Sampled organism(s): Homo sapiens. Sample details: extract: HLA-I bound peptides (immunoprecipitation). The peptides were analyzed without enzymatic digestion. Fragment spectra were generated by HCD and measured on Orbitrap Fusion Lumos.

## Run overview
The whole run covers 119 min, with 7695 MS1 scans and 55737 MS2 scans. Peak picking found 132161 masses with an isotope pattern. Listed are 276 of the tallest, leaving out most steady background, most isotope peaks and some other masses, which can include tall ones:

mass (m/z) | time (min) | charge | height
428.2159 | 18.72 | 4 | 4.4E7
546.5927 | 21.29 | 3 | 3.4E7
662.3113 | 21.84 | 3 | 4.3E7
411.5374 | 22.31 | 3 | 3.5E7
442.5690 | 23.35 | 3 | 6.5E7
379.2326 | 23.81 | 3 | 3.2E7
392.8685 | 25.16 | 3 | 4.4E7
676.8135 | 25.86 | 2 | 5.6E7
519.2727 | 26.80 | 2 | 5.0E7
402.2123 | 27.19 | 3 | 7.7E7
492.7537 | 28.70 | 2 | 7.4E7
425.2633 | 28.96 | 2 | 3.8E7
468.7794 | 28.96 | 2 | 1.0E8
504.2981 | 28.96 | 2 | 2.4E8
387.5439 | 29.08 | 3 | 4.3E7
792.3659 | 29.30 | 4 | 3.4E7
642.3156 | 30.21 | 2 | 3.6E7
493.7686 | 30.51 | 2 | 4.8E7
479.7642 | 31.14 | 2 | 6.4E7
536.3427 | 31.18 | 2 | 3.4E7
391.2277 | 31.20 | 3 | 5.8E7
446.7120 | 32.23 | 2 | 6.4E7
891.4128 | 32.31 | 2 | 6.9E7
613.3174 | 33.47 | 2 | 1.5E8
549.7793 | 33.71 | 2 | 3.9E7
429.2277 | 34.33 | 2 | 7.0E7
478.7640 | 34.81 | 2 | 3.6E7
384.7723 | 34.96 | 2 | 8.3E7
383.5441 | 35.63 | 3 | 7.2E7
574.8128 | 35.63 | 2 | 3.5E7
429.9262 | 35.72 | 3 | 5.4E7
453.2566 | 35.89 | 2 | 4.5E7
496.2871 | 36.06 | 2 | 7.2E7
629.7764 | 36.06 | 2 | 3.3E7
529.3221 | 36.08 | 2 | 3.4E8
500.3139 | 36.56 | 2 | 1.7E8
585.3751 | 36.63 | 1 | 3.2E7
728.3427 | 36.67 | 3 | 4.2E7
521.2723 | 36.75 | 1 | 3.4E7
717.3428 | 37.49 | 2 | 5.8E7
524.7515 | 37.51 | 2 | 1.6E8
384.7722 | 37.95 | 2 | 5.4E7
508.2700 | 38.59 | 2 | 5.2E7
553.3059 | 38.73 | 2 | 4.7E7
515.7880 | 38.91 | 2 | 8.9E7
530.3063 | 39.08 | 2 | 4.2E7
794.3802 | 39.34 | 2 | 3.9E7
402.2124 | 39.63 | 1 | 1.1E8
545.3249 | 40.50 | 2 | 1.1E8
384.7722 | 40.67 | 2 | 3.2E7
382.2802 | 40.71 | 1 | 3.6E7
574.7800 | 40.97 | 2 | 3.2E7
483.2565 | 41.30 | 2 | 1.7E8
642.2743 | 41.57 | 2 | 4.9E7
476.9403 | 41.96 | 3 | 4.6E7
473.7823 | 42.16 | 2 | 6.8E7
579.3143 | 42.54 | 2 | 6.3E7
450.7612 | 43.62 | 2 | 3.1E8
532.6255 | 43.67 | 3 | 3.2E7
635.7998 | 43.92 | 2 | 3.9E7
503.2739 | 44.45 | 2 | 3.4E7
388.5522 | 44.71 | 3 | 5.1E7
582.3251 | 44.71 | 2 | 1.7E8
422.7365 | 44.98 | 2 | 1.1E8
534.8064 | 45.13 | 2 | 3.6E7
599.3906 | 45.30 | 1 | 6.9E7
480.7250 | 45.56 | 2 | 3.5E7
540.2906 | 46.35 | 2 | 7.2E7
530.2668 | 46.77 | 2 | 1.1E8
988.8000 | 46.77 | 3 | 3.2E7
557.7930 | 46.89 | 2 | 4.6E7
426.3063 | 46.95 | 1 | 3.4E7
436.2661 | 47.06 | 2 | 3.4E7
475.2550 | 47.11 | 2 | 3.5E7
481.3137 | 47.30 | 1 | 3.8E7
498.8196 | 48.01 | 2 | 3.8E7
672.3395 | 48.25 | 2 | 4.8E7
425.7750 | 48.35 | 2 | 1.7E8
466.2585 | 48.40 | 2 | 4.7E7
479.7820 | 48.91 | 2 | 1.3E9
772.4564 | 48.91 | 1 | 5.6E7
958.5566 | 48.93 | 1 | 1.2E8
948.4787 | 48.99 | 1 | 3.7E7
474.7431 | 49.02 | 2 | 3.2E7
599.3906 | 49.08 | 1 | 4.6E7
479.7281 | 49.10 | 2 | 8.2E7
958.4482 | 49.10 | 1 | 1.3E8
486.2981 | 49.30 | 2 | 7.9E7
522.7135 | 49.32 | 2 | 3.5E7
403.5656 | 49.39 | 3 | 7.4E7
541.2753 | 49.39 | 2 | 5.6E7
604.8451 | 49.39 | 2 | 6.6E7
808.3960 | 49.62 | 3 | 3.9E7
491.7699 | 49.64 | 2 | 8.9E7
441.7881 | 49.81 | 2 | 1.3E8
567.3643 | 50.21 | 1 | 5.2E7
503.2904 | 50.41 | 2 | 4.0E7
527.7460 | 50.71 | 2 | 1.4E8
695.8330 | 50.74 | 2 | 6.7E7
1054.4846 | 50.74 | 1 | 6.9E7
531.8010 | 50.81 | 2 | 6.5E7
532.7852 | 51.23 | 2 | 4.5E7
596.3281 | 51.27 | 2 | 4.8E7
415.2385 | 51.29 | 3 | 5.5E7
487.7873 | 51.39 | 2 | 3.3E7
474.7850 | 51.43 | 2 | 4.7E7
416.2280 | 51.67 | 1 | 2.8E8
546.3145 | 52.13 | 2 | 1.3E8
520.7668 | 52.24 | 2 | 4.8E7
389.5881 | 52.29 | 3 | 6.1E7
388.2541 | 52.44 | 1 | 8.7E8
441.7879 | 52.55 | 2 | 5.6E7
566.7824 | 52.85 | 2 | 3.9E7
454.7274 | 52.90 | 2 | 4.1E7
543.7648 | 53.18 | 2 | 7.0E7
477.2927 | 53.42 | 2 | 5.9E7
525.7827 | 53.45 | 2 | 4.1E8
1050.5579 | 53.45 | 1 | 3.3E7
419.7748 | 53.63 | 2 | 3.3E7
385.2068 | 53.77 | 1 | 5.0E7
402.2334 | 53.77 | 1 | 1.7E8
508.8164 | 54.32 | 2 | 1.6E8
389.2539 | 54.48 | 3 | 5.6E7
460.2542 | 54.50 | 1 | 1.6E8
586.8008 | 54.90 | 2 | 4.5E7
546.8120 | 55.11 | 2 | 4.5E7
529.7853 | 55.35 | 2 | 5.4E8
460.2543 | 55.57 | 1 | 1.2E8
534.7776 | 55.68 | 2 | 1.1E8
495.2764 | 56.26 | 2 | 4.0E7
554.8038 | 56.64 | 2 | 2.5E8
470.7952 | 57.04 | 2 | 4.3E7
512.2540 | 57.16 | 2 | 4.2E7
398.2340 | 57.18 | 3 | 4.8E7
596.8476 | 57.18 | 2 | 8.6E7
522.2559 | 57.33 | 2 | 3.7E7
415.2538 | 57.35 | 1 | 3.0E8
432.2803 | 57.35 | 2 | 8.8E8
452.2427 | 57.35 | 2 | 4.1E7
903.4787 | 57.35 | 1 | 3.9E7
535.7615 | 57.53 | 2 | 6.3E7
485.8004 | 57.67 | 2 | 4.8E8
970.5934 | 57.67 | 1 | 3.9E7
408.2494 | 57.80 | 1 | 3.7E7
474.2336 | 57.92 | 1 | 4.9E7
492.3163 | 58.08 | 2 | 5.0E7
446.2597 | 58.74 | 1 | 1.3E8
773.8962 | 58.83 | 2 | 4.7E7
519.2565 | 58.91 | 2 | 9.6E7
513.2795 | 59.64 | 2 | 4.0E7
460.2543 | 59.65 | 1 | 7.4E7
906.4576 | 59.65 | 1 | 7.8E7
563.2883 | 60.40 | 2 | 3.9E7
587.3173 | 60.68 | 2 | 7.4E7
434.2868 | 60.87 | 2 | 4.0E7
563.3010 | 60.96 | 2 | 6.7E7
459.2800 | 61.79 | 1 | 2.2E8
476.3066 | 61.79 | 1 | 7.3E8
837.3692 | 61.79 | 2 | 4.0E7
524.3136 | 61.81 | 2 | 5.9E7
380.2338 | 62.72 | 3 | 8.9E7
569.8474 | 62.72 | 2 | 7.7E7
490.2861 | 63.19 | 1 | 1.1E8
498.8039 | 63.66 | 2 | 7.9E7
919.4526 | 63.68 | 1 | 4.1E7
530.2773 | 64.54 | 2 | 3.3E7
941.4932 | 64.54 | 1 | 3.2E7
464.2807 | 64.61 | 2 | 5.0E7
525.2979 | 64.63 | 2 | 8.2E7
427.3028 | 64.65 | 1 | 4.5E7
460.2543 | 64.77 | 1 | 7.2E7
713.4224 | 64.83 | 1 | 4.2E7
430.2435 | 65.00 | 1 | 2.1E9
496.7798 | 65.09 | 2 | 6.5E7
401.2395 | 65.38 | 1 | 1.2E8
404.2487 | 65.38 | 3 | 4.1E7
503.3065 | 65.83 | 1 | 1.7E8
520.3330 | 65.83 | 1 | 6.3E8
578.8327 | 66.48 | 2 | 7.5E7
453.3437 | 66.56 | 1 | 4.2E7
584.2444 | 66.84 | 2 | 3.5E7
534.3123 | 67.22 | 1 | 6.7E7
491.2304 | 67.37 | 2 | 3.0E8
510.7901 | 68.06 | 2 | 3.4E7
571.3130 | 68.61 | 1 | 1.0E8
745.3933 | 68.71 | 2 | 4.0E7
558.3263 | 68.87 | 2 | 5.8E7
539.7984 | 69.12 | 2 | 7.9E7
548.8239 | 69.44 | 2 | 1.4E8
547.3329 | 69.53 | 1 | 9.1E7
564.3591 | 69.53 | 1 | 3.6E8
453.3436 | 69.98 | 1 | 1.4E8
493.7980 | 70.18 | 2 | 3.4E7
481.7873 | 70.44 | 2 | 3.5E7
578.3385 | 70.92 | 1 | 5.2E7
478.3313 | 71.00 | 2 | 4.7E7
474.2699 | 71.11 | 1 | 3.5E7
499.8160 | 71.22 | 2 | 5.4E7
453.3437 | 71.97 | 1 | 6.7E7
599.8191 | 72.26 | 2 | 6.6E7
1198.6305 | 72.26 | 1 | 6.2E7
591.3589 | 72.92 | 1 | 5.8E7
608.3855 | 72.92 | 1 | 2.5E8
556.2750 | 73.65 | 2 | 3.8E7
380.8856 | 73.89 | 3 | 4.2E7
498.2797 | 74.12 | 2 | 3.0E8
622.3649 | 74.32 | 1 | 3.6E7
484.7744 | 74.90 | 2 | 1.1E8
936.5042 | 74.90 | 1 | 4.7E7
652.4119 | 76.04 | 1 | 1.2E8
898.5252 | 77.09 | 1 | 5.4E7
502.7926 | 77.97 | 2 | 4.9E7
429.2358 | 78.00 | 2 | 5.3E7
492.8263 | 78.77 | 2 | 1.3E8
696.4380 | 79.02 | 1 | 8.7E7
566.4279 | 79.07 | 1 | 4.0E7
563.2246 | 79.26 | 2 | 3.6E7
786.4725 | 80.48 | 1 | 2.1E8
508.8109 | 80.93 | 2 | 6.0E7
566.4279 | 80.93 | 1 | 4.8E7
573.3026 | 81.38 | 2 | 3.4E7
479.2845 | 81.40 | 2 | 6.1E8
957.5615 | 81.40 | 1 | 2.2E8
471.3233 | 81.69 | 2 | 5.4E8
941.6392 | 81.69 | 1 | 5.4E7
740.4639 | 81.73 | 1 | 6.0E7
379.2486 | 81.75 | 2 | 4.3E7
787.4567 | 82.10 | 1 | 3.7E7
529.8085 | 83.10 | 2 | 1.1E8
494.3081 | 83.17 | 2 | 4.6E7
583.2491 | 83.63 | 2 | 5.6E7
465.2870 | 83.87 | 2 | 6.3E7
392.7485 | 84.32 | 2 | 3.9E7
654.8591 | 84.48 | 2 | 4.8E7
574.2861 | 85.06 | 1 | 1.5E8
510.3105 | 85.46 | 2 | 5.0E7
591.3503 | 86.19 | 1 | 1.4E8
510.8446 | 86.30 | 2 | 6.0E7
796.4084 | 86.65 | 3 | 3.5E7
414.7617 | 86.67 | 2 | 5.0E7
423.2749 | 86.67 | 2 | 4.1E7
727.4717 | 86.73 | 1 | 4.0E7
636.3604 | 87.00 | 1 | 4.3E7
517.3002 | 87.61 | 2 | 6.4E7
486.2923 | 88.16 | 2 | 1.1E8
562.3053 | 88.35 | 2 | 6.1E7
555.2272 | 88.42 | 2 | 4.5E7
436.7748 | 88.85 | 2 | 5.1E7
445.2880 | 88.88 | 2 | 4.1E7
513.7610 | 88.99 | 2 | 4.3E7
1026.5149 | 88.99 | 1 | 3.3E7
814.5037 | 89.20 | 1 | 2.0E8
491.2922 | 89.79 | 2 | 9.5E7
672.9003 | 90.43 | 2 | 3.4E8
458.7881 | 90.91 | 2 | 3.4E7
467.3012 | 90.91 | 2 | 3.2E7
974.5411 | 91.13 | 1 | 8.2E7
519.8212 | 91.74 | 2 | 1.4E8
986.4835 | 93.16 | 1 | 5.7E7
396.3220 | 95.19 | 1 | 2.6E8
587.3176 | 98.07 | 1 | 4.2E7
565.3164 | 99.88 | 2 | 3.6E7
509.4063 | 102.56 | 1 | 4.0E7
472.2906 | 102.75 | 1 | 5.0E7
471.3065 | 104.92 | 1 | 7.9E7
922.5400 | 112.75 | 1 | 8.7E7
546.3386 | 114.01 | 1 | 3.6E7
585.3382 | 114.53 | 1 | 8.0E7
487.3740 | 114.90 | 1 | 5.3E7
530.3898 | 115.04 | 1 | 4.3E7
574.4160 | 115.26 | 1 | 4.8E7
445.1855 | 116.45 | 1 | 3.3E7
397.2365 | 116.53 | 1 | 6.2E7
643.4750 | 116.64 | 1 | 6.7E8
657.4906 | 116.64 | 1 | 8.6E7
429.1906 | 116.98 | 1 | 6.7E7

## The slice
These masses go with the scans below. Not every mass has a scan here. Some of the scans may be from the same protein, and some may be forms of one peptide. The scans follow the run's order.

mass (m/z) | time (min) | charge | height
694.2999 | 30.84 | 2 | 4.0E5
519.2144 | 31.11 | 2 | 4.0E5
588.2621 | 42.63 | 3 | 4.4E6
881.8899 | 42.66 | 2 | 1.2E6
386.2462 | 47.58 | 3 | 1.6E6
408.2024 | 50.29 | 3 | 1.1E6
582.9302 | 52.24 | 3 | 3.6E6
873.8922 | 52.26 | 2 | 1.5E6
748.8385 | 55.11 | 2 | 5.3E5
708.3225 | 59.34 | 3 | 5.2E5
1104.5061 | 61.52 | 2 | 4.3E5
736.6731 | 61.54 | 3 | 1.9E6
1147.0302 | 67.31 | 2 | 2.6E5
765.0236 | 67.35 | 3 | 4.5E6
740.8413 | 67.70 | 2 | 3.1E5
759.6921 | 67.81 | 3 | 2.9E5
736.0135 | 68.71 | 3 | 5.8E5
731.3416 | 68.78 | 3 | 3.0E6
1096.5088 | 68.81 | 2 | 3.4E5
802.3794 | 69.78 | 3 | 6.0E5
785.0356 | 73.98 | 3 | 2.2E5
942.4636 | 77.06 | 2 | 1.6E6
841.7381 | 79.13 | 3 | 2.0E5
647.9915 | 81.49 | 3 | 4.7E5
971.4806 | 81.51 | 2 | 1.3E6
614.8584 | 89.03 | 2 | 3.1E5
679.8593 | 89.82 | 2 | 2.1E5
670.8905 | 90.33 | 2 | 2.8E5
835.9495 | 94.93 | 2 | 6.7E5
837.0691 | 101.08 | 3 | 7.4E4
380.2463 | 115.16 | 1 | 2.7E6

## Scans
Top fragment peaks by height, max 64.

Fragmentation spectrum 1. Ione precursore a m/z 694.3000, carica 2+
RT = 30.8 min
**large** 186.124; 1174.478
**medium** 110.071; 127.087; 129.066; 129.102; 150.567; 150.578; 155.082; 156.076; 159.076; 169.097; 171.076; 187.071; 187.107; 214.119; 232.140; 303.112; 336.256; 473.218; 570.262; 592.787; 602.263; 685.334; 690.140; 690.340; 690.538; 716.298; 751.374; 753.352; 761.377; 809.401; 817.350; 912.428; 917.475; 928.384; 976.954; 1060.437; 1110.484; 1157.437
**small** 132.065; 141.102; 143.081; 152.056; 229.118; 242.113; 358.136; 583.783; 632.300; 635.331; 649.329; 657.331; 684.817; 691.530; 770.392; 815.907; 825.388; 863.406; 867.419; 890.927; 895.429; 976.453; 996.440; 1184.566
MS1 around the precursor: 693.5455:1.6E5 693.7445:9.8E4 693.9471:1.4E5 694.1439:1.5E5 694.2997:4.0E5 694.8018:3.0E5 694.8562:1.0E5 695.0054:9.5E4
Match: NVNDQTNEGIM[Oxidation]H [very strong]
From: Carbamoyl-phosphate synthase [ammonia], mitochondrial (CPS1, P31327)
Peaks accounted for: y1 +H (156.076); y2 +M[Oxidation] (303.112); y4 +GI (473.218); y5 +E (602.263); y6 +N (716.298); y7 +T (817.350); y9 +DQ (1060.437); y10 +N (1174.478); b2 +NV (214.119); y7-CH4SO (753.352); y8-NH3 (928.384); y9-CH4SO (996.440); y10-CH4SO (1110.484); a2 (186.124); int. NDQ (358.136); imm. H (110.071)

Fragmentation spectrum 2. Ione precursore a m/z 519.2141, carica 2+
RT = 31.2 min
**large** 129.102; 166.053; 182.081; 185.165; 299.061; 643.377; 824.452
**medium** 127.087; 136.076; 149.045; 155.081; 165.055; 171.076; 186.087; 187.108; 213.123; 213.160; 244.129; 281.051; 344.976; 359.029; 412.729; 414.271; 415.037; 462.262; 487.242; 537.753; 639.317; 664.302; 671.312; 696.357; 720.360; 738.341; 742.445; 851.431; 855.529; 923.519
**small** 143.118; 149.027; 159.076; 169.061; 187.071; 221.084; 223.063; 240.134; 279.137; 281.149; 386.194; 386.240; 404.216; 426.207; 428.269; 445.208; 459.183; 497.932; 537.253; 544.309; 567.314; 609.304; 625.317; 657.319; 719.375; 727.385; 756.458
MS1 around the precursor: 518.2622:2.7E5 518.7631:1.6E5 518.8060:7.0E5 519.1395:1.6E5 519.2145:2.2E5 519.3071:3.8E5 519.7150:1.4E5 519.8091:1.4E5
Match: NDQTNEGIM[Oxidation] [strong]
From: Carbamoyl-phosphate synthase [ammonia], mitochondrial (CPS1, P31327)
Peaks accounted for: y1 +M[Oxidation] (166.053); y2 +I (279.137); b4 (459.183)
Apparently also in the isolation window: IVKEKGTVY (2+, m/z 518.81): y1 (182.081); b2 (213.160); y2 (281.149); y5 (567.314); y6 (696.357); b7 (756.458); y7 (824.452); b8 (855.529); y8 (923.519)

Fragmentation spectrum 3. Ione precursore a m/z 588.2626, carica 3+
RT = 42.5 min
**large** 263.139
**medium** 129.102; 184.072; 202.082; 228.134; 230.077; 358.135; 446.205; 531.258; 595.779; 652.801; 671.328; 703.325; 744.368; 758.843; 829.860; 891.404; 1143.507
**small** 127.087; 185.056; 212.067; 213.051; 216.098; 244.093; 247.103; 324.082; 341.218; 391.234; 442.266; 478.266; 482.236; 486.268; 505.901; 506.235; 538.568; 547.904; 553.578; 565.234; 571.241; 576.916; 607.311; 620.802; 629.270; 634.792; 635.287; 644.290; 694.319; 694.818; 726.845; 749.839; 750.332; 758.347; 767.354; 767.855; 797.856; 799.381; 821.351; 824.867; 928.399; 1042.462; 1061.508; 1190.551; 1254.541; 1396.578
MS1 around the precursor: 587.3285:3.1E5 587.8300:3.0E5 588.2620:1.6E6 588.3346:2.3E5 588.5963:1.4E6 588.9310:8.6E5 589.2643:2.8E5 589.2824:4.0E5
Match: NDQTNEGIM[Oxidation]HESKPF [very strong]
From: Carbamoyl-phosphate synthase [ammonia], mitochondrial (CPS1, P31327)
Peaks accounted for: y2 +PF (263.139); y3 +K (391.234); y4 +S (478.266); y5 +E (607.311); y6 +H (744.368); y7 +M[Oxidation] (891.404); y7²⁺ (446.205); y9 +GI (1061.508); y9²⁺ (531.258); y10 +E (1190.551); y10²⁺ (595.779); y11²⁺ +N (652.801); y12²⁺ +T (703.325); y13²⁺ +Q (767.354); y14²⁺ +D (824.867); b2 +ND (230.077); b3 +Q (358.135); y11-CH4SO²⁺ (620.802); y11-NH3²⁺ (644.290); y12-CH4SO²⁺ (671.328); y12-H2O²⁺ (694.319); y12-NH3²⁺ (694.818); y13-H2O²⁺ (758.347); y13-NH3²⁺ (758.843); b2-H2O (212.067); b2-NH3 (213.051); a2 (202.082); int. TN (216.098); int. DQ (244.093); int. HESK (482.236); y13²⁺ M+1 (767.855)

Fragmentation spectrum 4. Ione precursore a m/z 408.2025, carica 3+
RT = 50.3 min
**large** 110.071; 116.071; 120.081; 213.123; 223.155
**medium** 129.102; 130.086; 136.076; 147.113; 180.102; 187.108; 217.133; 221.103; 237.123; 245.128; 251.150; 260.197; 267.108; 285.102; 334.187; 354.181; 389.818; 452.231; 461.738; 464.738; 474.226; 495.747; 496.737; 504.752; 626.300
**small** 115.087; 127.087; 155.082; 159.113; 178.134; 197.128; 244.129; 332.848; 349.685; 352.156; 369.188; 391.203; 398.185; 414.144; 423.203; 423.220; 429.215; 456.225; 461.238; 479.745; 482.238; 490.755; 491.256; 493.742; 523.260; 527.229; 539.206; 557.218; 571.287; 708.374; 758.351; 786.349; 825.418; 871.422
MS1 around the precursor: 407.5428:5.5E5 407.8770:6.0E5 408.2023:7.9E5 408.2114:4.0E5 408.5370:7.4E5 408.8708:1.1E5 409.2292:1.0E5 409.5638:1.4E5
Match: IM[Oxidation]HESKPFFA [moderate]
From: Carbamoyl-phosphate synthase [ammonia], mitochondrial (CPS1, P31327), if the peptide is right
Peaks accounted for: y2 +FA (237.123); y7 (825.418); b3 +IM[Oxidation]H (398.185); b4 +E (527.229); b8²⁺ (493.742); b2-CH4SO (197.128); b3-CH4SO (334.187); int. M[Oxidation]HE (414.144); int. HESK (482.238); imm. H (110.071); imm. F (120.081)

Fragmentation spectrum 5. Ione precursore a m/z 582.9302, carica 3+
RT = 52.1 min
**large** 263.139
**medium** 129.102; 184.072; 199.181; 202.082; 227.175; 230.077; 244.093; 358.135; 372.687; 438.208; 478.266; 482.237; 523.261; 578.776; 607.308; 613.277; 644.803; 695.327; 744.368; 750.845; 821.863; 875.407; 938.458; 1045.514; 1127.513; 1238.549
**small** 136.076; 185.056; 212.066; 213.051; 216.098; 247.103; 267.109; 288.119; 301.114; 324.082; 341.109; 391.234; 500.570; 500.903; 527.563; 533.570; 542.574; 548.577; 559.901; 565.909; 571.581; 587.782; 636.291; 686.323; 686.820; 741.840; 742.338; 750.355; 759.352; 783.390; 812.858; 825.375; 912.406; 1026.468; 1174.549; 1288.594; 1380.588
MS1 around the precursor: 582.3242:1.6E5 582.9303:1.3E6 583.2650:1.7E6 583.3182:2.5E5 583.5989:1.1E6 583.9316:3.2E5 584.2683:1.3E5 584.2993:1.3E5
Against scan 3, the neutral mass is about 16.00 Da lighter. Shared peaks include scan 3's b2, b3, y2, y3, y4, y5 and y6. Shifted by that mass, divided by the ion's charge: that scan's y7 to 875.407, y7²⁺ to 438.208, y9 to 1045.514, y9²⁺ to 523.261, y10 to 1174.549.
Match: NDQTNEGIMHESKPF [very strong]
From: Carbamoyl-phosphate synthase [ammonia], mitochondrial (CPS1, P31327)
Peaks accounted for: y2 +PF (263.139); y3 +K (391.234); y4 +S (478.266); y5 +E (607.308); y6 +H (744.368); y6²⁺ (372.687); y7 +M (875.407); y7²⁺ (438.208); y9 +GI (1045.514); y9²⁺ (523.261); y10 +E (1174.549); y10²⁺ (587.782); y11 +N (1288.594); y11²⁺ (644.803); y12²⁺ +T (695.327); y13²⁺ +Q (759.352); b2 +ND (230.077); b3 +Q (358.135); y10-H2O²⁺ (578.776); y11-NH3²⁺ (636.291); y12-H2O²⁺ (686.323); y12-NH3²⁺ (686.820); y13-H2O²⁺ (750.355); y13-NH3²⁺ (750.845); b2-H2O (212.066); b2-NH3 (213.051); b3-NH3 (341.109); a2 (202.082); int. TN (216.098); int. DQ (244.093); int. HE (267.109); int. NEG (301.114); int. HESK (482.237)

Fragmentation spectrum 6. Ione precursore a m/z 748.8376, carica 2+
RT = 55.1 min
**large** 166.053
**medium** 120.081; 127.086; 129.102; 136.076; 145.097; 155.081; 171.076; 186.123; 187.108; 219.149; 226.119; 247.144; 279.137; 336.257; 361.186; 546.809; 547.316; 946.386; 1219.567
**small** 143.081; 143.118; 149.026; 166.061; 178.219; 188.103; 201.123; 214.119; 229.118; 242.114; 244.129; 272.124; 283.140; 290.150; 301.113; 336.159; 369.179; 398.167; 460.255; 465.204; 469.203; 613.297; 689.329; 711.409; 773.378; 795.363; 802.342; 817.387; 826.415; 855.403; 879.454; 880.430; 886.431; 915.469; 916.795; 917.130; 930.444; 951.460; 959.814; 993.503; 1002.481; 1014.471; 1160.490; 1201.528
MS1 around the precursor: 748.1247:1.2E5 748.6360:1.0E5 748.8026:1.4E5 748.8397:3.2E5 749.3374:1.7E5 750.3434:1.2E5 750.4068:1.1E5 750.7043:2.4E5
Match: FVNVNDQTNEGIM[Oxidation] [very strong]
From: Carbamoyl-phosphate synthase [ammonia], mitochondrial (CPS1, P31327)
Peaks accounted for: y1 +M[Oxidation] (166.053); y2 +I (279.137); y3 +G (336.159); y4 +E (465.204); b2 +FV (247.144); b3 +N (361.186); b4 +V (460.255); b6 +ND (689.329); b7 +Q (817.387); b9-H2O (1014.471); a2 (219.149); int. NEG (301.113); imm. F (120.081)

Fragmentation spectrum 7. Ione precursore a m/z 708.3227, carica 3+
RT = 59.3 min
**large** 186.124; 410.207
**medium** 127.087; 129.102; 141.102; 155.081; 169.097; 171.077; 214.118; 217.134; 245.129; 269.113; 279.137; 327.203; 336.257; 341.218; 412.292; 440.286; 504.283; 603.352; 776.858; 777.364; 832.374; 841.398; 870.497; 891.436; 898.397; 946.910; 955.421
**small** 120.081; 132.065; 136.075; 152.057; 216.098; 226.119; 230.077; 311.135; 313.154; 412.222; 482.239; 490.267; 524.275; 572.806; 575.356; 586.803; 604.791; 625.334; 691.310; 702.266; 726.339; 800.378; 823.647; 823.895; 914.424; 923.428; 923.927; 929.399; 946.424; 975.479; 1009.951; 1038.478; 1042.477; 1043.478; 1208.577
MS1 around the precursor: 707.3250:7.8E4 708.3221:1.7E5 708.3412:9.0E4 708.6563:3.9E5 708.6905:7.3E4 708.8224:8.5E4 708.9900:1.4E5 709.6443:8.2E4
Relative to scan 1, the neutral mass is about 735.36 Da heavier. Recurring here: that scan's b2. Shifted by that mass: scan 1's y1 to 891.436 (y7 here), y2 to 1038.478 (y8 here), y4 to 1208.577 (y10 here).
Match: NVNDQTNEGIM[Oxidation]HESKPFF [very strong]
From: Carbamoyl-phosphate synthase [ammonia], mitochondrial (CPS1, P31327)
Peaks accounted for: y2 +FF (313.154); y3 +P (410.207); y5 +SK (625.334); y7 +HE (891.436); y8 +M[Oxidation] (1038.478); y10 +GI (1208.577); y10²⁺ (604.791); y12²⁺ +NE (726.339); y13²⁺ +T (776.858); y15²⁺ +DQ (898.397); y16²⁺ +N (955.421); b2 +NV (214.118); y14-NH3²⁺ (832.374); y16-CH4SO²⁺ (923.428); y16-H2O²⁺ (946.424); y16-NH3²⁺ (946.910); b3-NH3 (311.135); a2 (186.124); imm. F (120.081); y13²⁺ M+1 (777.364); y16-CH4SO²⁺ M+1 (923.927)

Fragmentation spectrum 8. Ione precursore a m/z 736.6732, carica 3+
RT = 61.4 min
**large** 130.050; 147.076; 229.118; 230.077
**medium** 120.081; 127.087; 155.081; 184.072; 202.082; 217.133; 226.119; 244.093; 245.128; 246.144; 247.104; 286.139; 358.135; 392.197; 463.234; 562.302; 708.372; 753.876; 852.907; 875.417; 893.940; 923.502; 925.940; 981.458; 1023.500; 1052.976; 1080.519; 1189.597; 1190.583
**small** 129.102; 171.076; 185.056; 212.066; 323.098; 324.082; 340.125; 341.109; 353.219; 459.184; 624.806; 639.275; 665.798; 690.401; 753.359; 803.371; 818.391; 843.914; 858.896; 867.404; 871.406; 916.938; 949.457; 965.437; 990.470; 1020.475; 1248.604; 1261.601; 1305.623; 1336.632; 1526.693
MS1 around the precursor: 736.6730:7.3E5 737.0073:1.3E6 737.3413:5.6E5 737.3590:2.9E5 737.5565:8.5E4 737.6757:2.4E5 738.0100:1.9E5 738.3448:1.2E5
Compared with scan 3, the neutral mass is about 445.23 Da heavier. Shared peaks include scan 3's b2 and b3. Moved by the same mass, divided by the ion's charge: scan 3's y2 to 708.372 (y6 here), y4 to 923.502 (y8 here), y6 to 1189.597 (y10 here), y7 to 1336.632 (y11 here), y9²⁺ to 753.876 (y13²⁺ here).
Match: NDQTNEGIM[Oxidation]HESKPFFAVQ [very strong]
From: Carbamoyl-phosphate synthase [ammonia], mitochondrial (CPS1, P31327)
Peaks accounted for: y1 +Q (147.076); y2 +V (246.144); y6 (708.372); y8 +SK (923.502); y10 +HE (1189.597); y11 +M[Oxidation] (1336.632); y13²⁺ +GI (753.876); y14²⁺ +E (818.391); y15²⁺ +N (875.417); y16²⁺ +T (925.940); b2 +ND (230.077); b3 +Q (358.135); b4 +T (459.184); y1-NH3 (130.050); y2-NH3 (229.118); y16-CH4SO²⁺ (893.940); y16-H2O²⁺ (916.938); y17-NH3²⁺ (981.458); b2-H2O (212.066); b3-H2O (340.125); b3-NH3 (341.109); a2 (202.082); int. PF-CO (217.133); int. DQ (244.093); int. PF (245.128); int. PFF (392.197); int. PFFA (463.234); int. PFFAV (562.302); imm. F (120.081)

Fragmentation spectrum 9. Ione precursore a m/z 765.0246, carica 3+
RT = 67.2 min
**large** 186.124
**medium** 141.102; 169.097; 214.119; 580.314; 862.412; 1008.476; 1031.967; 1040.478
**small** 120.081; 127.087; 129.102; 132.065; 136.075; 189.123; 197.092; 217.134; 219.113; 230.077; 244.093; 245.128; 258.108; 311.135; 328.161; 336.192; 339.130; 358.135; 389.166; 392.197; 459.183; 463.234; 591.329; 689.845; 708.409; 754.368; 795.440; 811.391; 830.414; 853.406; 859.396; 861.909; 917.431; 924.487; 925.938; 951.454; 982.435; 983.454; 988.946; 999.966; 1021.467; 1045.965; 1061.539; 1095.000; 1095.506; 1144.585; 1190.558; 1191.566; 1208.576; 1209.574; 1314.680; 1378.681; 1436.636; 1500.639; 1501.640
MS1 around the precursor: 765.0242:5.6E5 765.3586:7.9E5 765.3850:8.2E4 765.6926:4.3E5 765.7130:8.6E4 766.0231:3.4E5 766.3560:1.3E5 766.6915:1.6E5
Compared with scan 7, this peptide measures about 170.11 Da heavier. The peaks in common include scan 7's b2. Moved by the same mass: that scan's y3 to 580.314 (y5 here), y5 to 795.440 (y7 here), y7 to 1061.539 (y9 here), y8 to 1208.576 (y10 here), y10 to 1378.681 (y12 here).
Match: NVNDQTNEGIM[Oxidation]HESKPFFAV [very strong]
From: Carbamoyl-phosphate synthase [ammonia], mitochondrial (CPS1, P31327)
Peaks accounted for: y2 +AV (189.123); y3 +F (336.192); y5 +PF (580.314); y6 +K (708.409); y7 +S (795.440); y8 +E (924.487); y9 +H (1061.539); y10 +M[Oxidation] (1208.576); y12 +GI (1378.681); y12²⁺ (689.845); y13²⁺ +E (754.368); y14²⁺ +N (811.391); y15²⁺ +T (861.909); y16²⁺ +Q (925.938); y17²⁺ +D (983.454); y18²⁺ +N (1040.478); b2 +NV (214.119); b3 +N (328.161); y10-CH4SO (1144.585); y10-H2O (1190.558); y12-CH4SO (1314.680); y16-NH3²⁺ (917.431); y17-CH4SO²⁺ (951.454); y18-CH4SO²⁺ (1008.476); y18-NH3²⁺ (1031.967); b2-NH3 (197.092); b3-NH3 (311.135); a2 (186.124); int. PF-CO (217.134); int. FA (219.113); int. ND (230.077); int. DQ (244.093); int. PF (245.128); int. NDQ (358.135); int. PFF (392.197); int. NDQT (459.183); int. PFFA (463.234); imm. F (120.081); y15²⁺ M+1 (862.412); y10-H2O M+1 (1191.566); y10 M+1 (1209.574)

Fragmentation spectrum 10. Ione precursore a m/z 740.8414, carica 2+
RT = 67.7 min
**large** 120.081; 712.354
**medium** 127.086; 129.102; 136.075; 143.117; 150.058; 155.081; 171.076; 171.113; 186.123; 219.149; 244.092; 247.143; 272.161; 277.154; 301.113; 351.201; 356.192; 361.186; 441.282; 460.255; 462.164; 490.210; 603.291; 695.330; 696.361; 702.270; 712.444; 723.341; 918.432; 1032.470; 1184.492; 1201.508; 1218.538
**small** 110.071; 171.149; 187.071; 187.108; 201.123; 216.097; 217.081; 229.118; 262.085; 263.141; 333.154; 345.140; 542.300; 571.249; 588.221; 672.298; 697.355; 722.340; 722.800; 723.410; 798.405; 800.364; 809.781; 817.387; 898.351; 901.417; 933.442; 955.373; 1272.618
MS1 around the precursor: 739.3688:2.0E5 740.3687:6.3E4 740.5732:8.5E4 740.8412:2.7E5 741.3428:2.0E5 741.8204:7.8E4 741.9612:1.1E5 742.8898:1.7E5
Relative to scan 6, the neutral mass is about 15.99 Da lighter. Recurring here: that scan's b2, b3, b4 and b7. Moved by the same mass: scan 6's y1 to 150.058, y2 to 263.141.
Match: FVNVNDQTNEGIM [very strong]
From: Carbamoyl-phosphate synthase [ammonia], mitochondrial (CPS1, P31327)
Peaks accounted for: y1 +M (150.058); y2 +I (263.141); b2 +FV (247.143); b3 +N (361.186); b4 +V (460.255); b7 +NDQ (817.387); b8 +T (918.432); b9 +N (1032.470); b11 +EG (1218.538); b6-NH3 (672.298); b7-NH3 (800.364); b11-NH3 (1201.508); a2 (219.149); int. NEG (301.113); int. DQT (345.140); imm. F (120.081)

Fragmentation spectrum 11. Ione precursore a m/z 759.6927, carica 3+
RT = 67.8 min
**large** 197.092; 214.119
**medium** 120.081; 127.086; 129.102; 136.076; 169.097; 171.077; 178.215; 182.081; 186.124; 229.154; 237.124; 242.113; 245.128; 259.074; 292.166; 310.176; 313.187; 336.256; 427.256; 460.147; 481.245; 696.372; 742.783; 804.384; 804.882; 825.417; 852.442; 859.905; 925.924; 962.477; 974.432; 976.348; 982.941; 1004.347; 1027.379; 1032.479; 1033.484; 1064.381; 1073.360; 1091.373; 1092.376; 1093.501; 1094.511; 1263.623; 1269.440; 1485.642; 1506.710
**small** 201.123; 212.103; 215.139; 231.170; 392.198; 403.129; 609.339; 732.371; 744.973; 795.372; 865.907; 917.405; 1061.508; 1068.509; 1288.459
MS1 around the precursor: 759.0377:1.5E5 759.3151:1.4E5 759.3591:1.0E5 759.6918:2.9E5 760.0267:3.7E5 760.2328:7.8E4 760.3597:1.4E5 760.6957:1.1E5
Match: VNVNDQTNEGIMHESKPFFA [very strong]
From: Carbamoyl-phosphate synthase [ammonia], mitochondrial (CPS1, P31327)
Peaks accounted for: y2 +FA (237.124); y4 +PF (481.245); y5 +K (609.339); y6 +S (696.372); y7 +E (825.417); y8 +H (962.477); y11 +GIM (1263.623); y13 +NE (1506.710); y14²⁺ +T (804.384); y16²⁺ +DQ (925.924); y17²⁺ +N (982.941); y18²⁺ +V (1032.479); b2 +VN (214.119); b3 +V (313.187); b19²⁺ (1094.511); y14-H2O²⁺ (795.372); y16-NH3²⁺ (917.405); y17-NH3²⁺ (974.432); b2-NH3 (197.092); a2 (186.124); int. PF (245.128); int. PFF (392.198); imm. F (120.081); y14²⁺ M+1 (804.882)

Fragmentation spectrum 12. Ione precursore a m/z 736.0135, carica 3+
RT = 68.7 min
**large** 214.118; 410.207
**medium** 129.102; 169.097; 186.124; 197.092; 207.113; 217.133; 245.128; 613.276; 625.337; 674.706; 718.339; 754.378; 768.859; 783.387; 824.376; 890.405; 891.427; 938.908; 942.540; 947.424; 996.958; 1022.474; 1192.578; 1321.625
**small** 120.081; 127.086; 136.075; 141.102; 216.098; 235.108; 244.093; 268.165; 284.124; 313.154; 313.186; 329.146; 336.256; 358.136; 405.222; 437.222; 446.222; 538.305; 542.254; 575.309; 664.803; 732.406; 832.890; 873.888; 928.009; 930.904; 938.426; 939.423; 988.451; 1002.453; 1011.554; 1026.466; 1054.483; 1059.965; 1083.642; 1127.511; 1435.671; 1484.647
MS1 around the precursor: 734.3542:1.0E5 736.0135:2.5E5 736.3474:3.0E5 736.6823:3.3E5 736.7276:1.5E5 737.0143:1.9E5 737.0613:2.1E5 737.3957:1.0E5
Against scan 11, the neutral mass is about 71.04 Da lighter. Recurring here: scan 11's b2 and b3. Shifted by that mass: that scan's y4 to 410.207 (y3 here), y5 to 538.305 (y4 here), y6 to 625.337 (y5 here), y7 to 754.378 (y6 here), y8 to 891.427 (y7 here).
Match: VNVNDQTNEGIMHESKPFF [very strong]
From: Carbamoyl-phosphate synthase [ammonia], mitochondrial (CPS1, P31327)
Peaks accounted for: y2 +FF (313.154); y3 +P (410.207); y4 +K (538.305); y5 +S (625.337); y6 +E (754.378); y7 +H (891.427); y7²⁺ (446.222); y8 +M (1022.474); y10 +GI (1192.578); y11 +E (1321.625); y12 +N (1435.671); y12²⁺ (718.339); y13²⁺ +T (768.859); y14²⁺ +Q (832.890); y15²⁺ +D (890.405); y17²⁺ +VN (996.958); b2 +VN (214.118); b3 +V (313.186); b5 +ND (542.254); y7-H2O²⁺ (437.222); y14-NH3²⁺ (824.376); y16-NH3²⁺ (938.908); y17-NH3²⁺ (988.451); b2-NH3 (197.092); b17-H2O²⁺ (938.426); a2 (186.124); int. TN (216.098); int. PF-CO (217.133); int. DQ (244.093); int. PF (245.128); int. VND (329.146); int. NDQ (358.136); imm. F (120.081)

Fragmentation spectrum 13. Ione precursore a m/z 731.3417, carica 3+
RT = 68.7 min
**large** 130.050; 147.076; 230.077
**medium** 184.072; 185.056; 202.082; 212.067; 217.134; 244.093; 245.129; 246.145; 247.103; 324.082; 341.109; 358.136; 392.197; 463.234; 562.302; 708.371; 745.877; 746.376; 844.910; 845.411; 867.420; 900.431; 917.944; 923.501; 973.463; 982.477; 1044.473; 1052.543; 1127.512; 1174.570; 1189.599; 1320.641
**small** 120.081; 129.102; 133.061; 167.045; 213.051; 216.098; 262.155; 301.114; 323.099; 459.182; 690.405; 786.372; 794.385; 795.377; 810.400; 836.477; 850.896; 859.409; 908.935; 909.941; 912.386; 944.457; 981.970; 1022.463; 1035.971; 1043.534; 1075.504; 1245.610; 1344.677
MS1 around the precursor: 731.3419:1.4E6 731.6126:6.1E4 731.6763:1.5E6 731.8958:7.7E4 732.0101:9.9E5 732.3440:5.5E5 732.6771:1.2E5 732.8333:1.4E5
Relative to scan 8, the neutral mass is about 15.99 Da lighter. Shared peaks include scan 8's b2, b3, b4, y1, y2, y6, y8 and y10. Shifted by that mass, divided by the ion's charge: scan 8's y11 to 1320.641, y13²⁺ to 745.877, y14²⁺ to 810.400, y15²⁺ to 867.420, y16²⁺ to 917.944.
Match: NDQTNEGIMHESKPFFAVQ [very strong]
From: Carbamoyl-phosphate synthase [ammonia], mitochondrial (CPS1, P31327)
Peaks accounted for: y1 +Q (147.076); y2 +V (246.145); y6 (708.371); y8 +SK (923.501); y9 +E (1052.543); y10 +H (1189.599); y11 +M (1320.641); y13²⁺ +GI (745.877); y14²⁺ +E (810.400); y15²⁺ +N (867.420); y16²⁺ +T (917.944); y17²⁺ +Q (981.970); b2 +ND (230.077); b3 +Q (358.136); b4 +T (459.182); y1-NH3 (130.050); y16-H2O²⁺ (908.935); y17-NH3²⁺ (973.463); b2-H2O (212.067); b2-NH3 (213.051); b3-NH3 (341.109); a2 (202.082); int. TN (216.098); int. PF-CO (217.134); int. DQ (244.093); int. PF (245.129); int. NEG (301.114); int. PFF (392.197); int. PFFA (463.234); int. PFFAV (562.302); imm. F (120.081); y13²⁺ M+1 (746.376); y17²⁺ M+1 (982.477)

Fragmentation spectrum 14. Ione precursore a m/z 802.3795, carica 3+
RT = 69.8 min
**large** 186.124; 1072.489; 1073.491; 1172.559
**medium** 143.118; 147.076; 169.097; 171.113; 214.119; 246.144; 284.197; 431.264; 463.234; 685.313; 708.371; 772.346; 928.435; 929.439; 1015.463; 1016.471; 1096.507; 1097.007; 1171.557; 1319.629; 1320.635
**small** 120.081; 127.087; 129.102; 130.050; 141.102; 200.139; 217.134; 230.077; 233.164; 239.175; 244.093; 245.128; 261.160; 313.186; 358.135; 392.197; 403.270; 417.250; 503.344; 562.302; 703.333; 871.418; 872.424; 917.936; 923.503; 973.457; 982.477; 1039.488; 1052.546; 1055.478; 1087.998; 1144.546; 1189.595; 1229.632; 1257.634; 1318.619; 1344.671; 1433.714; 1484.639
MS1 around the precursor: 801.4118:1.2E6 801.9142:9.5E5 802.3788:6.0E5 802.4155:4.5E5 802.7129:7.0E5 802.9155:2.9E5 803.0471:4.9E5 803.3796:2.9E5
Against scan 13, the neutral mass is about 213.11 Da heavier. Recurring here: that scan's y1, y2, y6, y8, y9, y10, y11 and y16²⁺.
Match: NVNDQTNEGIMHESKPFFAVQ [very strong]
From: Carbamoyl-phosphate synthase [ammonia], mitochondrial (CPS1, P31327)
Peaks accounted for: y1 +Q (147.076); y2 +V (246.144); y6 (708.371); y8 +SK (923.503); y9 +E (1052.546); y10 +H (1189.595); y11 +M (1320.635); y12 +I (1433.714); y16²⁺ (917.936); y18²⁺ +DQ (1039.488); y19²⁺ +N (1096.507); b2 +NV (214.119); y1-NH3 (130.050); y10-NH3 (1172.559); y17-NH3²⁺ (973.457); y19-NH3²⁺ (1087.998); a2 (186.124); int. SKP (313.186); int. NDQ (358.135); int. PFF (392.197); int. PFFA (463.234); int. PFFAV (562.302); imm. F (120.081); y19²⁺ M+1 (1097.007)

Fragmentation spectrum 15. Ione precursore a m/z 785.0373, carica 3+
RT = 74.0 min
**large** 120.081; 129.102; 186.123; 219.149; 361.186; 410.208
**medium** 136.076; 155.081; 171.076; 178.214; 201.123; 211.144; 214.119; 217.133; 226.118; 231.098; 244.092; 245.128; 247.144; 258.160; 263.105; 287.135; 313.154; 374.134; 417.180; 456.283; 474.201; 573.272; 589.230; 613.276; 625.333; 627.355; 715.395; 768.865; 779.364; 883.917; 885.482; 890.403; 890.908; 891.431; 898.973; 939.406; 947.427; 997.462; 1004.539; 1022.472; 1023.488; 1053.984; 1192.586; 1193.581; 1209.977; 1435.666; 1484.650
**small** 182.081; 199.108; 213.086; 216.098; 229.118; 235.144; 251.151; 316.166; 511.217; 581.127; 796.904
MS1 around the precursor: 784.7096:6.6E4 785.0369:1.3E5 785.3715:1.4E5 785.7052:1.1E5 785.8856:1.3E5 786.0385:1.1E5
Relative to scan 12, the neutral mass is about 147.07 Da heavier. Shared peaks include scan 12's y3, y5, y7, y8, y10, y12, y13²⁺ and y15²⁺. Shifted by that mass: scan 12's b2 to 361.186 (b3 here).
Match: FVNVNDQTNEGIMHESKPFF [very strong]
From: Carbamoyl-phosphate synthase [ammonia], mitochondrial (CPS1, P31327)
Peaks accounted for: y2 +FF (313.154); y3 +P (410.208); y5 +SK (625.333); y7 +HE (891.431); y8 +M (1022.472); y10 +GI (1192.586); y12 +NE (1435.666); y13²⁺ +T (768.865); y15²⁺ +DQ (890.403); y16²⁺ +N (947.427); y18²⁺ +NV (1053.984); b2 +FV (247.144); b3 +N (361.186); a2 (219.149); precursor-NH3³⁺ (779.364); imm. F (120.081); y15²⁺ M+1 (890.908)

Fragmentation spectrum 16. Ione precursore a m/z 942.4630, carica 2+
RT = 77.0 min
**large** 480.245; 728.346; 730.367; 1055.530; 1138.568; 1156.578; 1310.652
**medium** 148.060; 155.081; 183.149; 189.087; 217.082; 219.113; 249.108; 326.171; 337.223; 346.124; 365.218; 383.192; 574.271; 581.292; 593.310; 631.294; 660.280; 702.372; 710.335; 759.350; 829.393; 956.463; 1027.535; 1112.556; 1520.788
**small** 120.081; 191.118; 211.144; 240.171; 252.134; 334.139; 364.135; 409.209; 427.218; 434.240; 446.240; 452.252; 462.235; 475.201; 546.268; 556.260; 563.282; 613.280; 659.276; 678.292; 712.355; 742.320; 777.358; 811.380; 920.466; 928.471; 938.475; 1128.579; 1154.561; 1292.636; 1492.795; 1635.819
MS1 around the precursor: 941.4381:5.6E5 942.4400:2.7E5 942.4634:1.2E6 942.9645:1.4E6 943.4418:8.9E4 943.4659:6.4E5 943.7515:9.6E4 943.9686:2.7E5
Match: FAVQFHPEVTPGPIDTE [very strong]
From: Carbamoyl-phosphate synthase [ammonia], mitochondrial (CPS1, P31327)
Peaks accounted for: y1 +E (148.060); y2 +T (249.108); y3 +D (364.135); y5 +PI (574.271); y6 +G (631.294); y7 +P (728.346); y8 +T (829.393); y11 +PEV (1154.561); b2 +FA (219.113); b4 +VQ (446.240); b5 +F (593.310); b6 +H (730.367); b8 +PE (956.463); b9 +V (1055.530); b10 +T (1156.578); b12 +PG (1310.652); b14 +PI (1520.788); b15 +D (1635.819); y3-H2O (346.124); y5-H2O (556.260); y6-H2O (613.280); y7-H2O (710.335); y8-H2O (811.380); b6-H2O (712.355); b10-H2O (1138.568); b12-H2O (1292.636); a2 (191.118); a6 (702.372); a8 (928.471); a9 (1027.535); a10 (1128.579); a14 (1492.795); int. PG (155.081); int. PI-CO (183.149); int. DT-CO (189.087); int. PI (211.144); int. DT (217.082); int. PGP (252.134); int. PEV (326.171); int. PGPI (365.218); int. GPID (383.192); int. PEVT (427.218); int. PGPID (480.245); int. PEVTPG (581.292); imm. F (120.081)

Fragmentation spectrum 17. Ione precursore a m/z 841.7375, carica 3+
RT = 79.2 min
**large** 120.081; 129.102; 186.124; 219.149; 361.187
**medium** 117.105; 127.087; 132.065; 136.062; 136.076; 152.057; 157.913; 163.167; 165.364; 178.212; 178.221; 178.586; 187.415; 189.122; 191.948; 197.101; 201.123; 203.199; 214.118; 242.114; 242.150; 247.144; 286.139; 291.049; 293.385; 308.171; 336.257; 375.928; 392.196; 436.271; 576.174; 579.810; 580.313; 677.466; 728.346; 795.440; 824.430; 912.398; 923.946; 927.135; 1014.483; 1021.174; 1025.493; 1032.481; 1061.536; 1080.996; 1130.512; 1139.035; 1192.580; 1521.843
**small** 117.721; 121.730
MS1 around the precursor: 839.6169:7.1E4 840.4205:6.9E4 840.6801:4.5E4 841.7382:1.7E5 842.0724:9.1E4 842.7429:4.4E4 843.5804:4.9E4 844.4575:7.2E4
Against scan 15, this peptide measures about 170.10 Da heavier. The peaks in common include that scan's b2 and b3. Shifted by that mass, divided by the ion's charge: scan 15's y3 to 580.313 (y5 here), y5 to 795.440 (y7 here), y7 to 1061.536 (y9 here), y8 to 1192.580 (y10 here), y18²⁺ to 1139.035 (y20²⁺ here).
Match: FVNVNDQTNEGIMHESKPFFAV [strong]
From: Carbamoyl-phosphate synthase [ammonia], mitochondrial (CPS1, P31327)
Peaks accounted for: y2 +AV (189.122); y5 +PFF (580.313); y7 +SK (795.440); y9 +HE (1061.536); y10 +M (1192.580); y20²⁺ (1139.035); b2 +FV (247.144); b3 +N (361.187); b9 (1032.481); y20-NH3²⁺ (1130.512); a2 (219.149); int. PFF (392.196); imm. F (120.081)

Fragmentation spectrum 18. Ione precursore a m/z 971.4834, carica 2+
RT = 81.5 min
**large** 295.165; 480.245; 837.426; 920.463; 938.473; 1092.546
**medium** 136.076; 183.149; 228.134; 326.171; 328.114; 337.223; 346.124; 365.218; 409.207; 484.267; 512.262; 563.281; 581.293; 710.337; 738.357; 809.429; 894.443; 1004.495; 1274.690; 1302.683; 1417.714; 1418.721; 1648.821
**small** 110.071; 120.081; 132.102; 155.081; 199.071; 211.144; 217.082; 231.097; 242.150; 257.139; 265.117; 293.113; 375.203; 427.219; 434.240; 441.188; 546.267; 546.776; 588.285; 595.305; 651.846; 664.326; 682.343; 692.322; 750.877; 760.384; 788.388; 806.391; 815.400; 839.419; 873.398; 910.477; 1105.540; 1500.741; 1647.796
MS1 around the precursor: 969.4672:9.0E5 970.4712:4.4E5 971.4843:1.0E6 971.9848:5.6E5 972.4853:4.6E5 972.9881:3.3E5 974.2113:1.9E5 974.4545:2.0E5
Match: VQFHPEVTPGPIDTEYL [very strong]
From: Carbamoyl-phosphate synthase [ammonia], mitochondrial (CPS1, P31327)
Peaks accounted for: y1 +L (132.102); y2 +Y (295.165); y9 (1004.495); y10 +T (1105.540); b2 +VQ (228.134); b3 +F (375.203); b4 +H (512.262); b6 +PE (738.357); b7 +V (837.426); b8 +T (938.473); b10 +PG (1092.546); b10²⁺ (546.776); b11²⁺ +P (595.305); b12 +I (1302.683); b12²⁺ (651.846); b13 +D (1417.714); b15 +TE (1647.796); b8-H2O (920.463); b14-H2O (1500.741); b14-H2O²⁺ (750.877); b15-H2O²⁺ (815.400); a4 (484.267); a7 (809.429); a8 (910.477); a12 (1274.690); int. PG (155.081); int. PI-CO (183.149); int. DT-H2O (199.071); int. PI (211.144); int. DT (217.082); int. TE (231.097); int. EY-CO (265.117); int. EY (293.113); int. PEV (326.171); int. DTE-H2O (328.114); int. DTE (346.124); int. PGPI (365.218); int. PEVT (427.219); int. PGPID (480.245); int. PEVTPG (581.293); imm. H (110.071); imm. F (120.081); imm. Y (136.076); b13 M+1 (1418.721)

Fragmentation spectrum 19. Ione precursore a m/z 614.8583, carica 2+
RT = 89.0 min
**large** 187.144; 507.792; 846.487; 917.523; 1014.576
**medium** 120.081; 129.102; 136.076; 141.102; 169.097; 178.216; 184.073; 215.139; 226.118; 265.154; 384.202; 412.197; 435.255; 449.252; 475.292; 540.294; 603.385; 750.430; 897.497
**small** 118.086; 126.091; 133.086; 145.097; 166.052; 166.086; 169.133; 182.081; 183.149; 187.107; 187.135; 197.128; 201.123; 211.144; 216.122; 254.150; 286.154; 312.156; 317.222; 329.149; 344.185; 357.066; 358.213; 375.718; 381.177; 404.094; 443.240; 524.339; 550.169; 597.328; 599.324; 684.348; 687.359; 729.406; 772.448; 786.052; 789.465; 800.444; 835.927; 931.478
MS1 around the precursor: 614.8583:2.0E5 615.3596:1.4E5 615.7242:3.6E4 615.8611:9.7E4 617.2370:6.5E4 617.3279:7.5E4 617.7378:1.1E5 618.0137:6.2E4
Match: TLPAGWKPLFV [very strong]
From: Carbamoyl-phosphate synthase [ammonia], mitochondrial (CPS1, P31327)
Peaks accounted for: y1 +V (118.086); y2 +F (265.154); y4 +PL (475.292); y5 +K (603.385); y6 +W (789.465); y7 +G (846.487); y8 +A (917.523); y9 +P (1014.576); y9²⁺ (507.792); b2 +TL (215.139); b2-H2O (197.128); a2 (187.144); int. PA-CO (141.102); int. PA (169.097); int. LP-CO (183.149); int. LP (211.144); int. PAG (226.118); int. PLF (358.213); int. PAGW (412.197); int. AGWK (443.240); int. PAGWK (540.294); imm. F (120.081)

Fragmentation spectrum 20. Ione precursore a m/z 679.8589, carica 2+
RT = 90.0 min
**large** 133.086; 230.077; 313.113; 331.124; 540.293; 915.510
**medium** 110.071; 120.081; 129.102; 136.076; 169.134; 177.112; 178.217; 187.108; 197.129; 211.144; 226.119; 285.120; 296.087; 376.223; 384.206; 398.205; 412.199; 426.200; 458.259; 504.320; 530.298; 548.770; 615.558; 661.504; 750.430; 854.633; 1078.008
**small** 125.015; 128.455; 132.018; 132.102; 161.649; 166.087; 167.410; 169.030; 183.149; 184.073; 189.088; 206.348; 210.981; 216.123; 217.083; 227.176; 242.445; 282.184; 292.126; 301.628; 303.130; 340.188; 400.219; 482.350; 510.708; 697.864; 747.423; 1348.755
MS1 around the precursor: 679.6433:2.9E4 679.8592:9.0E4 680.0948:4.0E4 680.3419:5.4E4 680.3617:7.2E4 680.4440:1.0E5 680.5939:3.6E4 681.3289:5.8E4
Match: DNTLPAGWKPLF [very strong]
From: Carbamoyl-phosphate synthase [ammonia], mitochondrial (CPS1, P31327)
Peaks accounted for: y1 +F (166.087); y3 +PL (376.223); y4 +K (504.320); y6 +GW (747.423); y8 +PA (915.510); y8²⁺ (458.259); b2 +DN (230.077); b3 +T (331.124); b3-H2O (313.113); b4-H2O (426.200); a3 (303.130); int. PAG (226.119); int. LPA (282.184); int. PAGW (412.199); int. PAGWK (540.293); imm. F (120.081)

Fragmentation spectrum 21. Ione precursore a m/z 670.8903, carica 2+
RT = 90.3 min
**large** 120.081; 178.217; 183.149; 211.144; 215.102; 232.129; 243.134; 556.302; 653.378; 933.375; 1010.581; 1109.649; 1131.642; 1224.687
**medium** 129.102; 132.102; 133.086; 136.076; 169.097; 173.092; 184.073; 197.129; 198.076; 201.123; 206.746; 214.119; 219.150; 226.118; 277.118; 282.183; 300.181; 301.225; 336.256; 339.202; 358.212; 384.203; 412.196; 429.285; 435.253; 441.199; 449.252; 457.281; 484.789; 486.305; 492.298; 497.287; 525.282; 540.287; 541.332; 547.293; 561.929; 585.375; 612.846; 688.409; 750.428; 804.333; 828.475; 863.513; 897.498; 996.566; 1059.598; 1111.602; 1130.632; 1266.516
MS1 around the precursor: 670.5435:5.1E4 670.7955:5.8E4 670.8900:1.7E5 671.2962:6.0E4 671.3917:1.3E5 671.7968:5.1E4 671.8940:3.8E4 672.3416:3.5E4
Match: LPAGWKPLFVNV [very strong]
From: Carbamoyl-phosphate synthase [ammonia], mitochondrial (CPS1, P31327)
Peaks accounted for: y2 +NV (232.129); y6 (688.409); y9 +GWK (1059.598); y10 +A (1130.632); b2 +LP (211.144); b3 +A (282.183); b4 +G (339.202); b5 +W (525.282); b6 +K (653.378); b7 +P (750.428); b8 +L (863.513); b9 +F (1010.581); b10 +V (1109.649); y2-H2O (214.119); y2-NH3 (215.102); a2 (183.149); a5 (497.287); int. PAG (226.118); int. PLF (358.212); int. PAGW (412.196); int. PLFV (457.281); int. KPLF (486.305); imm. F (120.081); y10 M+1 (1131.642)

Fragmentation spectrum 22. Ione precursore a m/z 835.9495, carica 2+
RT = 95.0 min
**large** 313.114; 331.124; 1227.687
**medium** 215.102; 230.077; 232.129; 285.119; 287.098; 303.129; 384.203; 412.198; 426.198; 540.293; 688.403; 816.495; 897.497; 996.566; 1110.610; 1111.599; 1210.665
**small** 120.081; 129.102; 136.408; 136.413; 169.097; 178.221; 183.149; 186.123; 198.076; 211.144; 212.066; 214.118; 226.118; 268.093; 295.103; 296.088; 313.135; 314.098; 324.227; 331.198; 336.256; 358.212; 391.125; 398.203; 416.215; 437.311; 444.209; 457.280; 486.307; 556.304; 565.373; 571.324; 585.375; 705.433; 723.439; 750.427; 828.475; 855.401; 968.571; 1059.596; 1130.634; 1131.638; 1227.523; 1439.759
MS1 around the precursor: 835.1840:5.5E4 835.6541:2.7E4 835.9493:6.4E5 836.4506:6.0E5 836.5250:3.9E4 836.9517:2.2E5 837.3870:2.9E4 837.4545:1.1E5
Relative to scan 20, this peptide measures about 312.18 Da heavier. Recurring here: scan 20's b2 and b3. Shifted by that mass: scan 20's y3 to 688.403 (y6 here), y4 to 816.495 (y7 here), y6 to 1059.596 (y9 here), y8 to 1227.687 (y11 here).
Match: DNTLPAGWKPLFVNV [very strong]
From: Carbamoyl-phosphate synthase [ammonia], mitochondrial (CPS1, P31327)
Peaks accounted for: y2 +NV (232.129); y3 +V (331.198); y6 +PLF (688.403); y7 +K (816.495); y9 +GW (1059.596); y10 +A (1130.634); y11 +P (1227.687); b2 +DN (230.077); b3 +T (331.124); b4 +L (444.209); b8 (855.401); b13 (1439.759); y2-H2O (214.118); y2-NH3 (215.102); y11-NH3 (1210.665); b2-H2O (212.066); b3-H2O (313.114); b3-NH3 (314.098); b4-H2O (426.198); a3 (303.129); a4 (416.215); int. PA (169.097); int. LP-CO (183.149); int. LP (211.144); int. PAG (226.118); int. PLF (358.212); int. PAGW (412.198); int. PLFV (457.280); int. KPLF (486.307); int. PAGWK (540.293); int. PLFVN (571.324); imm. F (120.081); y10 M+1 (1131.638)

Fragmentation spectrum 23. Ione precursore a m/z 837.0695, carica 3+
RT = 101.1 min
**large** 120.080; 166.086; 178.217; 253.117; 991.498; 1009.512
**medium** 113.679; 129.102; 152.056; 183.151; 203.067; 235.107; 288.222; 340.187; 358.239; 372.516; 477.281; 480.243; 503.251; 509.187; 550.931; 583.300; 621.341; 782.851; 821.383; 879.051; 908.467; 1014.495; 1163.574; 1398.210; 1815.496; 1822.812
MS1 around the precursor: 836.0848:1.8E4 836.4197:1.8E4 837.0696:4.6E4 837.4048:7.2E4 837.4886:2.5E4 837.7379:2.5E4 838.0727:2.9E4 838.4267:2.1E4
Match: AVQFHPEVTPGPIDTEYLFDSF [strong]
From: Carbamoyl-phosphate synthase [ammonia], mitochondrial (CPS1, P31327)
Peaks accounted for: y1 +F (166.086); y2 +S (253.117); b5 (583.300); b8 +PEV (908.467); b9 +T (1009.512); b11 +PG (1163.574); y2-H2O (235.107); b9-H2O (991.498); int. DS (203.067); int. PGPID (480.243); int. DTEY (509.187); imm. F (120.080)

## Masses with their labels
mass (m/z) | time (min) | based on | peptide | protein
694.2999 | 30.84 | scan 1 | NVNDQTNEGIM[Oxidation]H | CPS1
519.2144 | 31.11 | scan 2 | NDQTNEGIM[Oxidation] | CPS1
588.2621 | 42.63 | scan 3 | NDQTNEGIM[Oxidation]HESKPF | CPS1
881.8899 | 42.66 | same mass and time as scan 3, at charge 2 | NDQTNEGIM[Oxidation]HESKPF | CPS1
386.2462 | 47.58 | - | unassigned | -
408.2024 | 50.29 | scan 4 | IM[Oxidation]HESKPFFA (uncertain) | CPS1, if the peptide is right
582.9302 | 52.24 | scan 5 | NDQTNEGIMHESKPF | CPS1
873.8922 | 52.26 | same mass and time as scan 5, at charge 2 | NDQTNEGIMHESKPF | CPS1
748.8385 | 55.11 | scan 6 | FVNVNDQTNEGIM[Oxidation] | CPS1
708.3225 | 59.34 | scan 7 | NVNDQTNEGIM[Oxidation]HESKPFF | CPS1
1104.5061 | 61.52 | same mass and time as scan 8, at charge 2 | NDQTNEGIM[Oxidation]HESKPFFAVQ | CPS1
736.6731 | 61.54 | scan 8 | NDQTNEGIM[Oxidation]HESKPFFAVQ | CPS1
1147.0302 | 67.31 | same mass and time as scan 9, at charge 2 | NVNDQTNEGIM[Oxidation]HESKPFFAV | CPS1
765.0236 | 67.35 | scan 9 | NVNDQTNEGIM[Oxidation]HESKPFFAV | CPS1
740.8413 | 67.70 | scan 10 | FVNVNDQTNEGIM | CPS1
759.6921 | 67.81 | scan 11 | VNVNDQTNEGIMHESKPFFA | CPS1
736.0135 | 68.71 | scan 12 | VNVNDQTNEGIMHESKPFF | CPS1
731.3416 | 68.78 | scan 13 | NDQTNEGIMHESKPFFAVQ | CPS1
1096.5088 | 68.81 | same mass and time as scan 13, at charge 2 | NDQTNEGIMHESKPFFAVQ | CPS1
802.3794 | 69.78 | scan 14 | NVNDQTNEGIMHESKPFFAVQ | CPS1
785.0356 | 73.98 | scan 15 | FVNVNDQTNEGIMHESKPFF | CPS1
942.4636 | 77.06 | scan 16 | FAVQFHPEVTPGPIDTE | CPS1
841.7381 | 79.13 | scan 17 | FVNVNDQTNEGIMHESKPFFAV | CPS1
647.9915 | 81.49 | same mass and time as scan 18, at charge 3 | VQFHPEVTPGPIDTEYL | CPS1
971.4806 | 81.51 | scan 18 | VQFHPEVTPGPIDTEYL | CPS1
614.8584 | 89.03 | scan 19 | TLPAGWKPLFV | CPS1
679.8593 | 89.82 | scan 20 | DNTLPAGWKPLF | CPS1
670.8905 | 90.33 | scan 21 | LPAGWKPLFVNV | CPS1
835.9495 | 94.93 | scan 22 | DNTLPAGWKPLFVNV | CPS1
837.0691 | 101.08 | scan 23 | AVQFHPEVTPGPIDTEYLFDSF | CPS1
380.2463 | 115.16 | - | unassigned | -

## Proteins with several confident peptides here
- Scans 1, 2, 3, 5, 6, 7, 8, 9, 10, 11, 12, 13, 14, 15, 16, 17, 18, 19, 20, 21, 22 and 23: 19 peptides of Carbamoyl-phosphate synthase [ammonia], mitochondrial (CPS1, P31327). These scans cover residues 342-394 of its 1500 residues. Scan 4 may belong here too.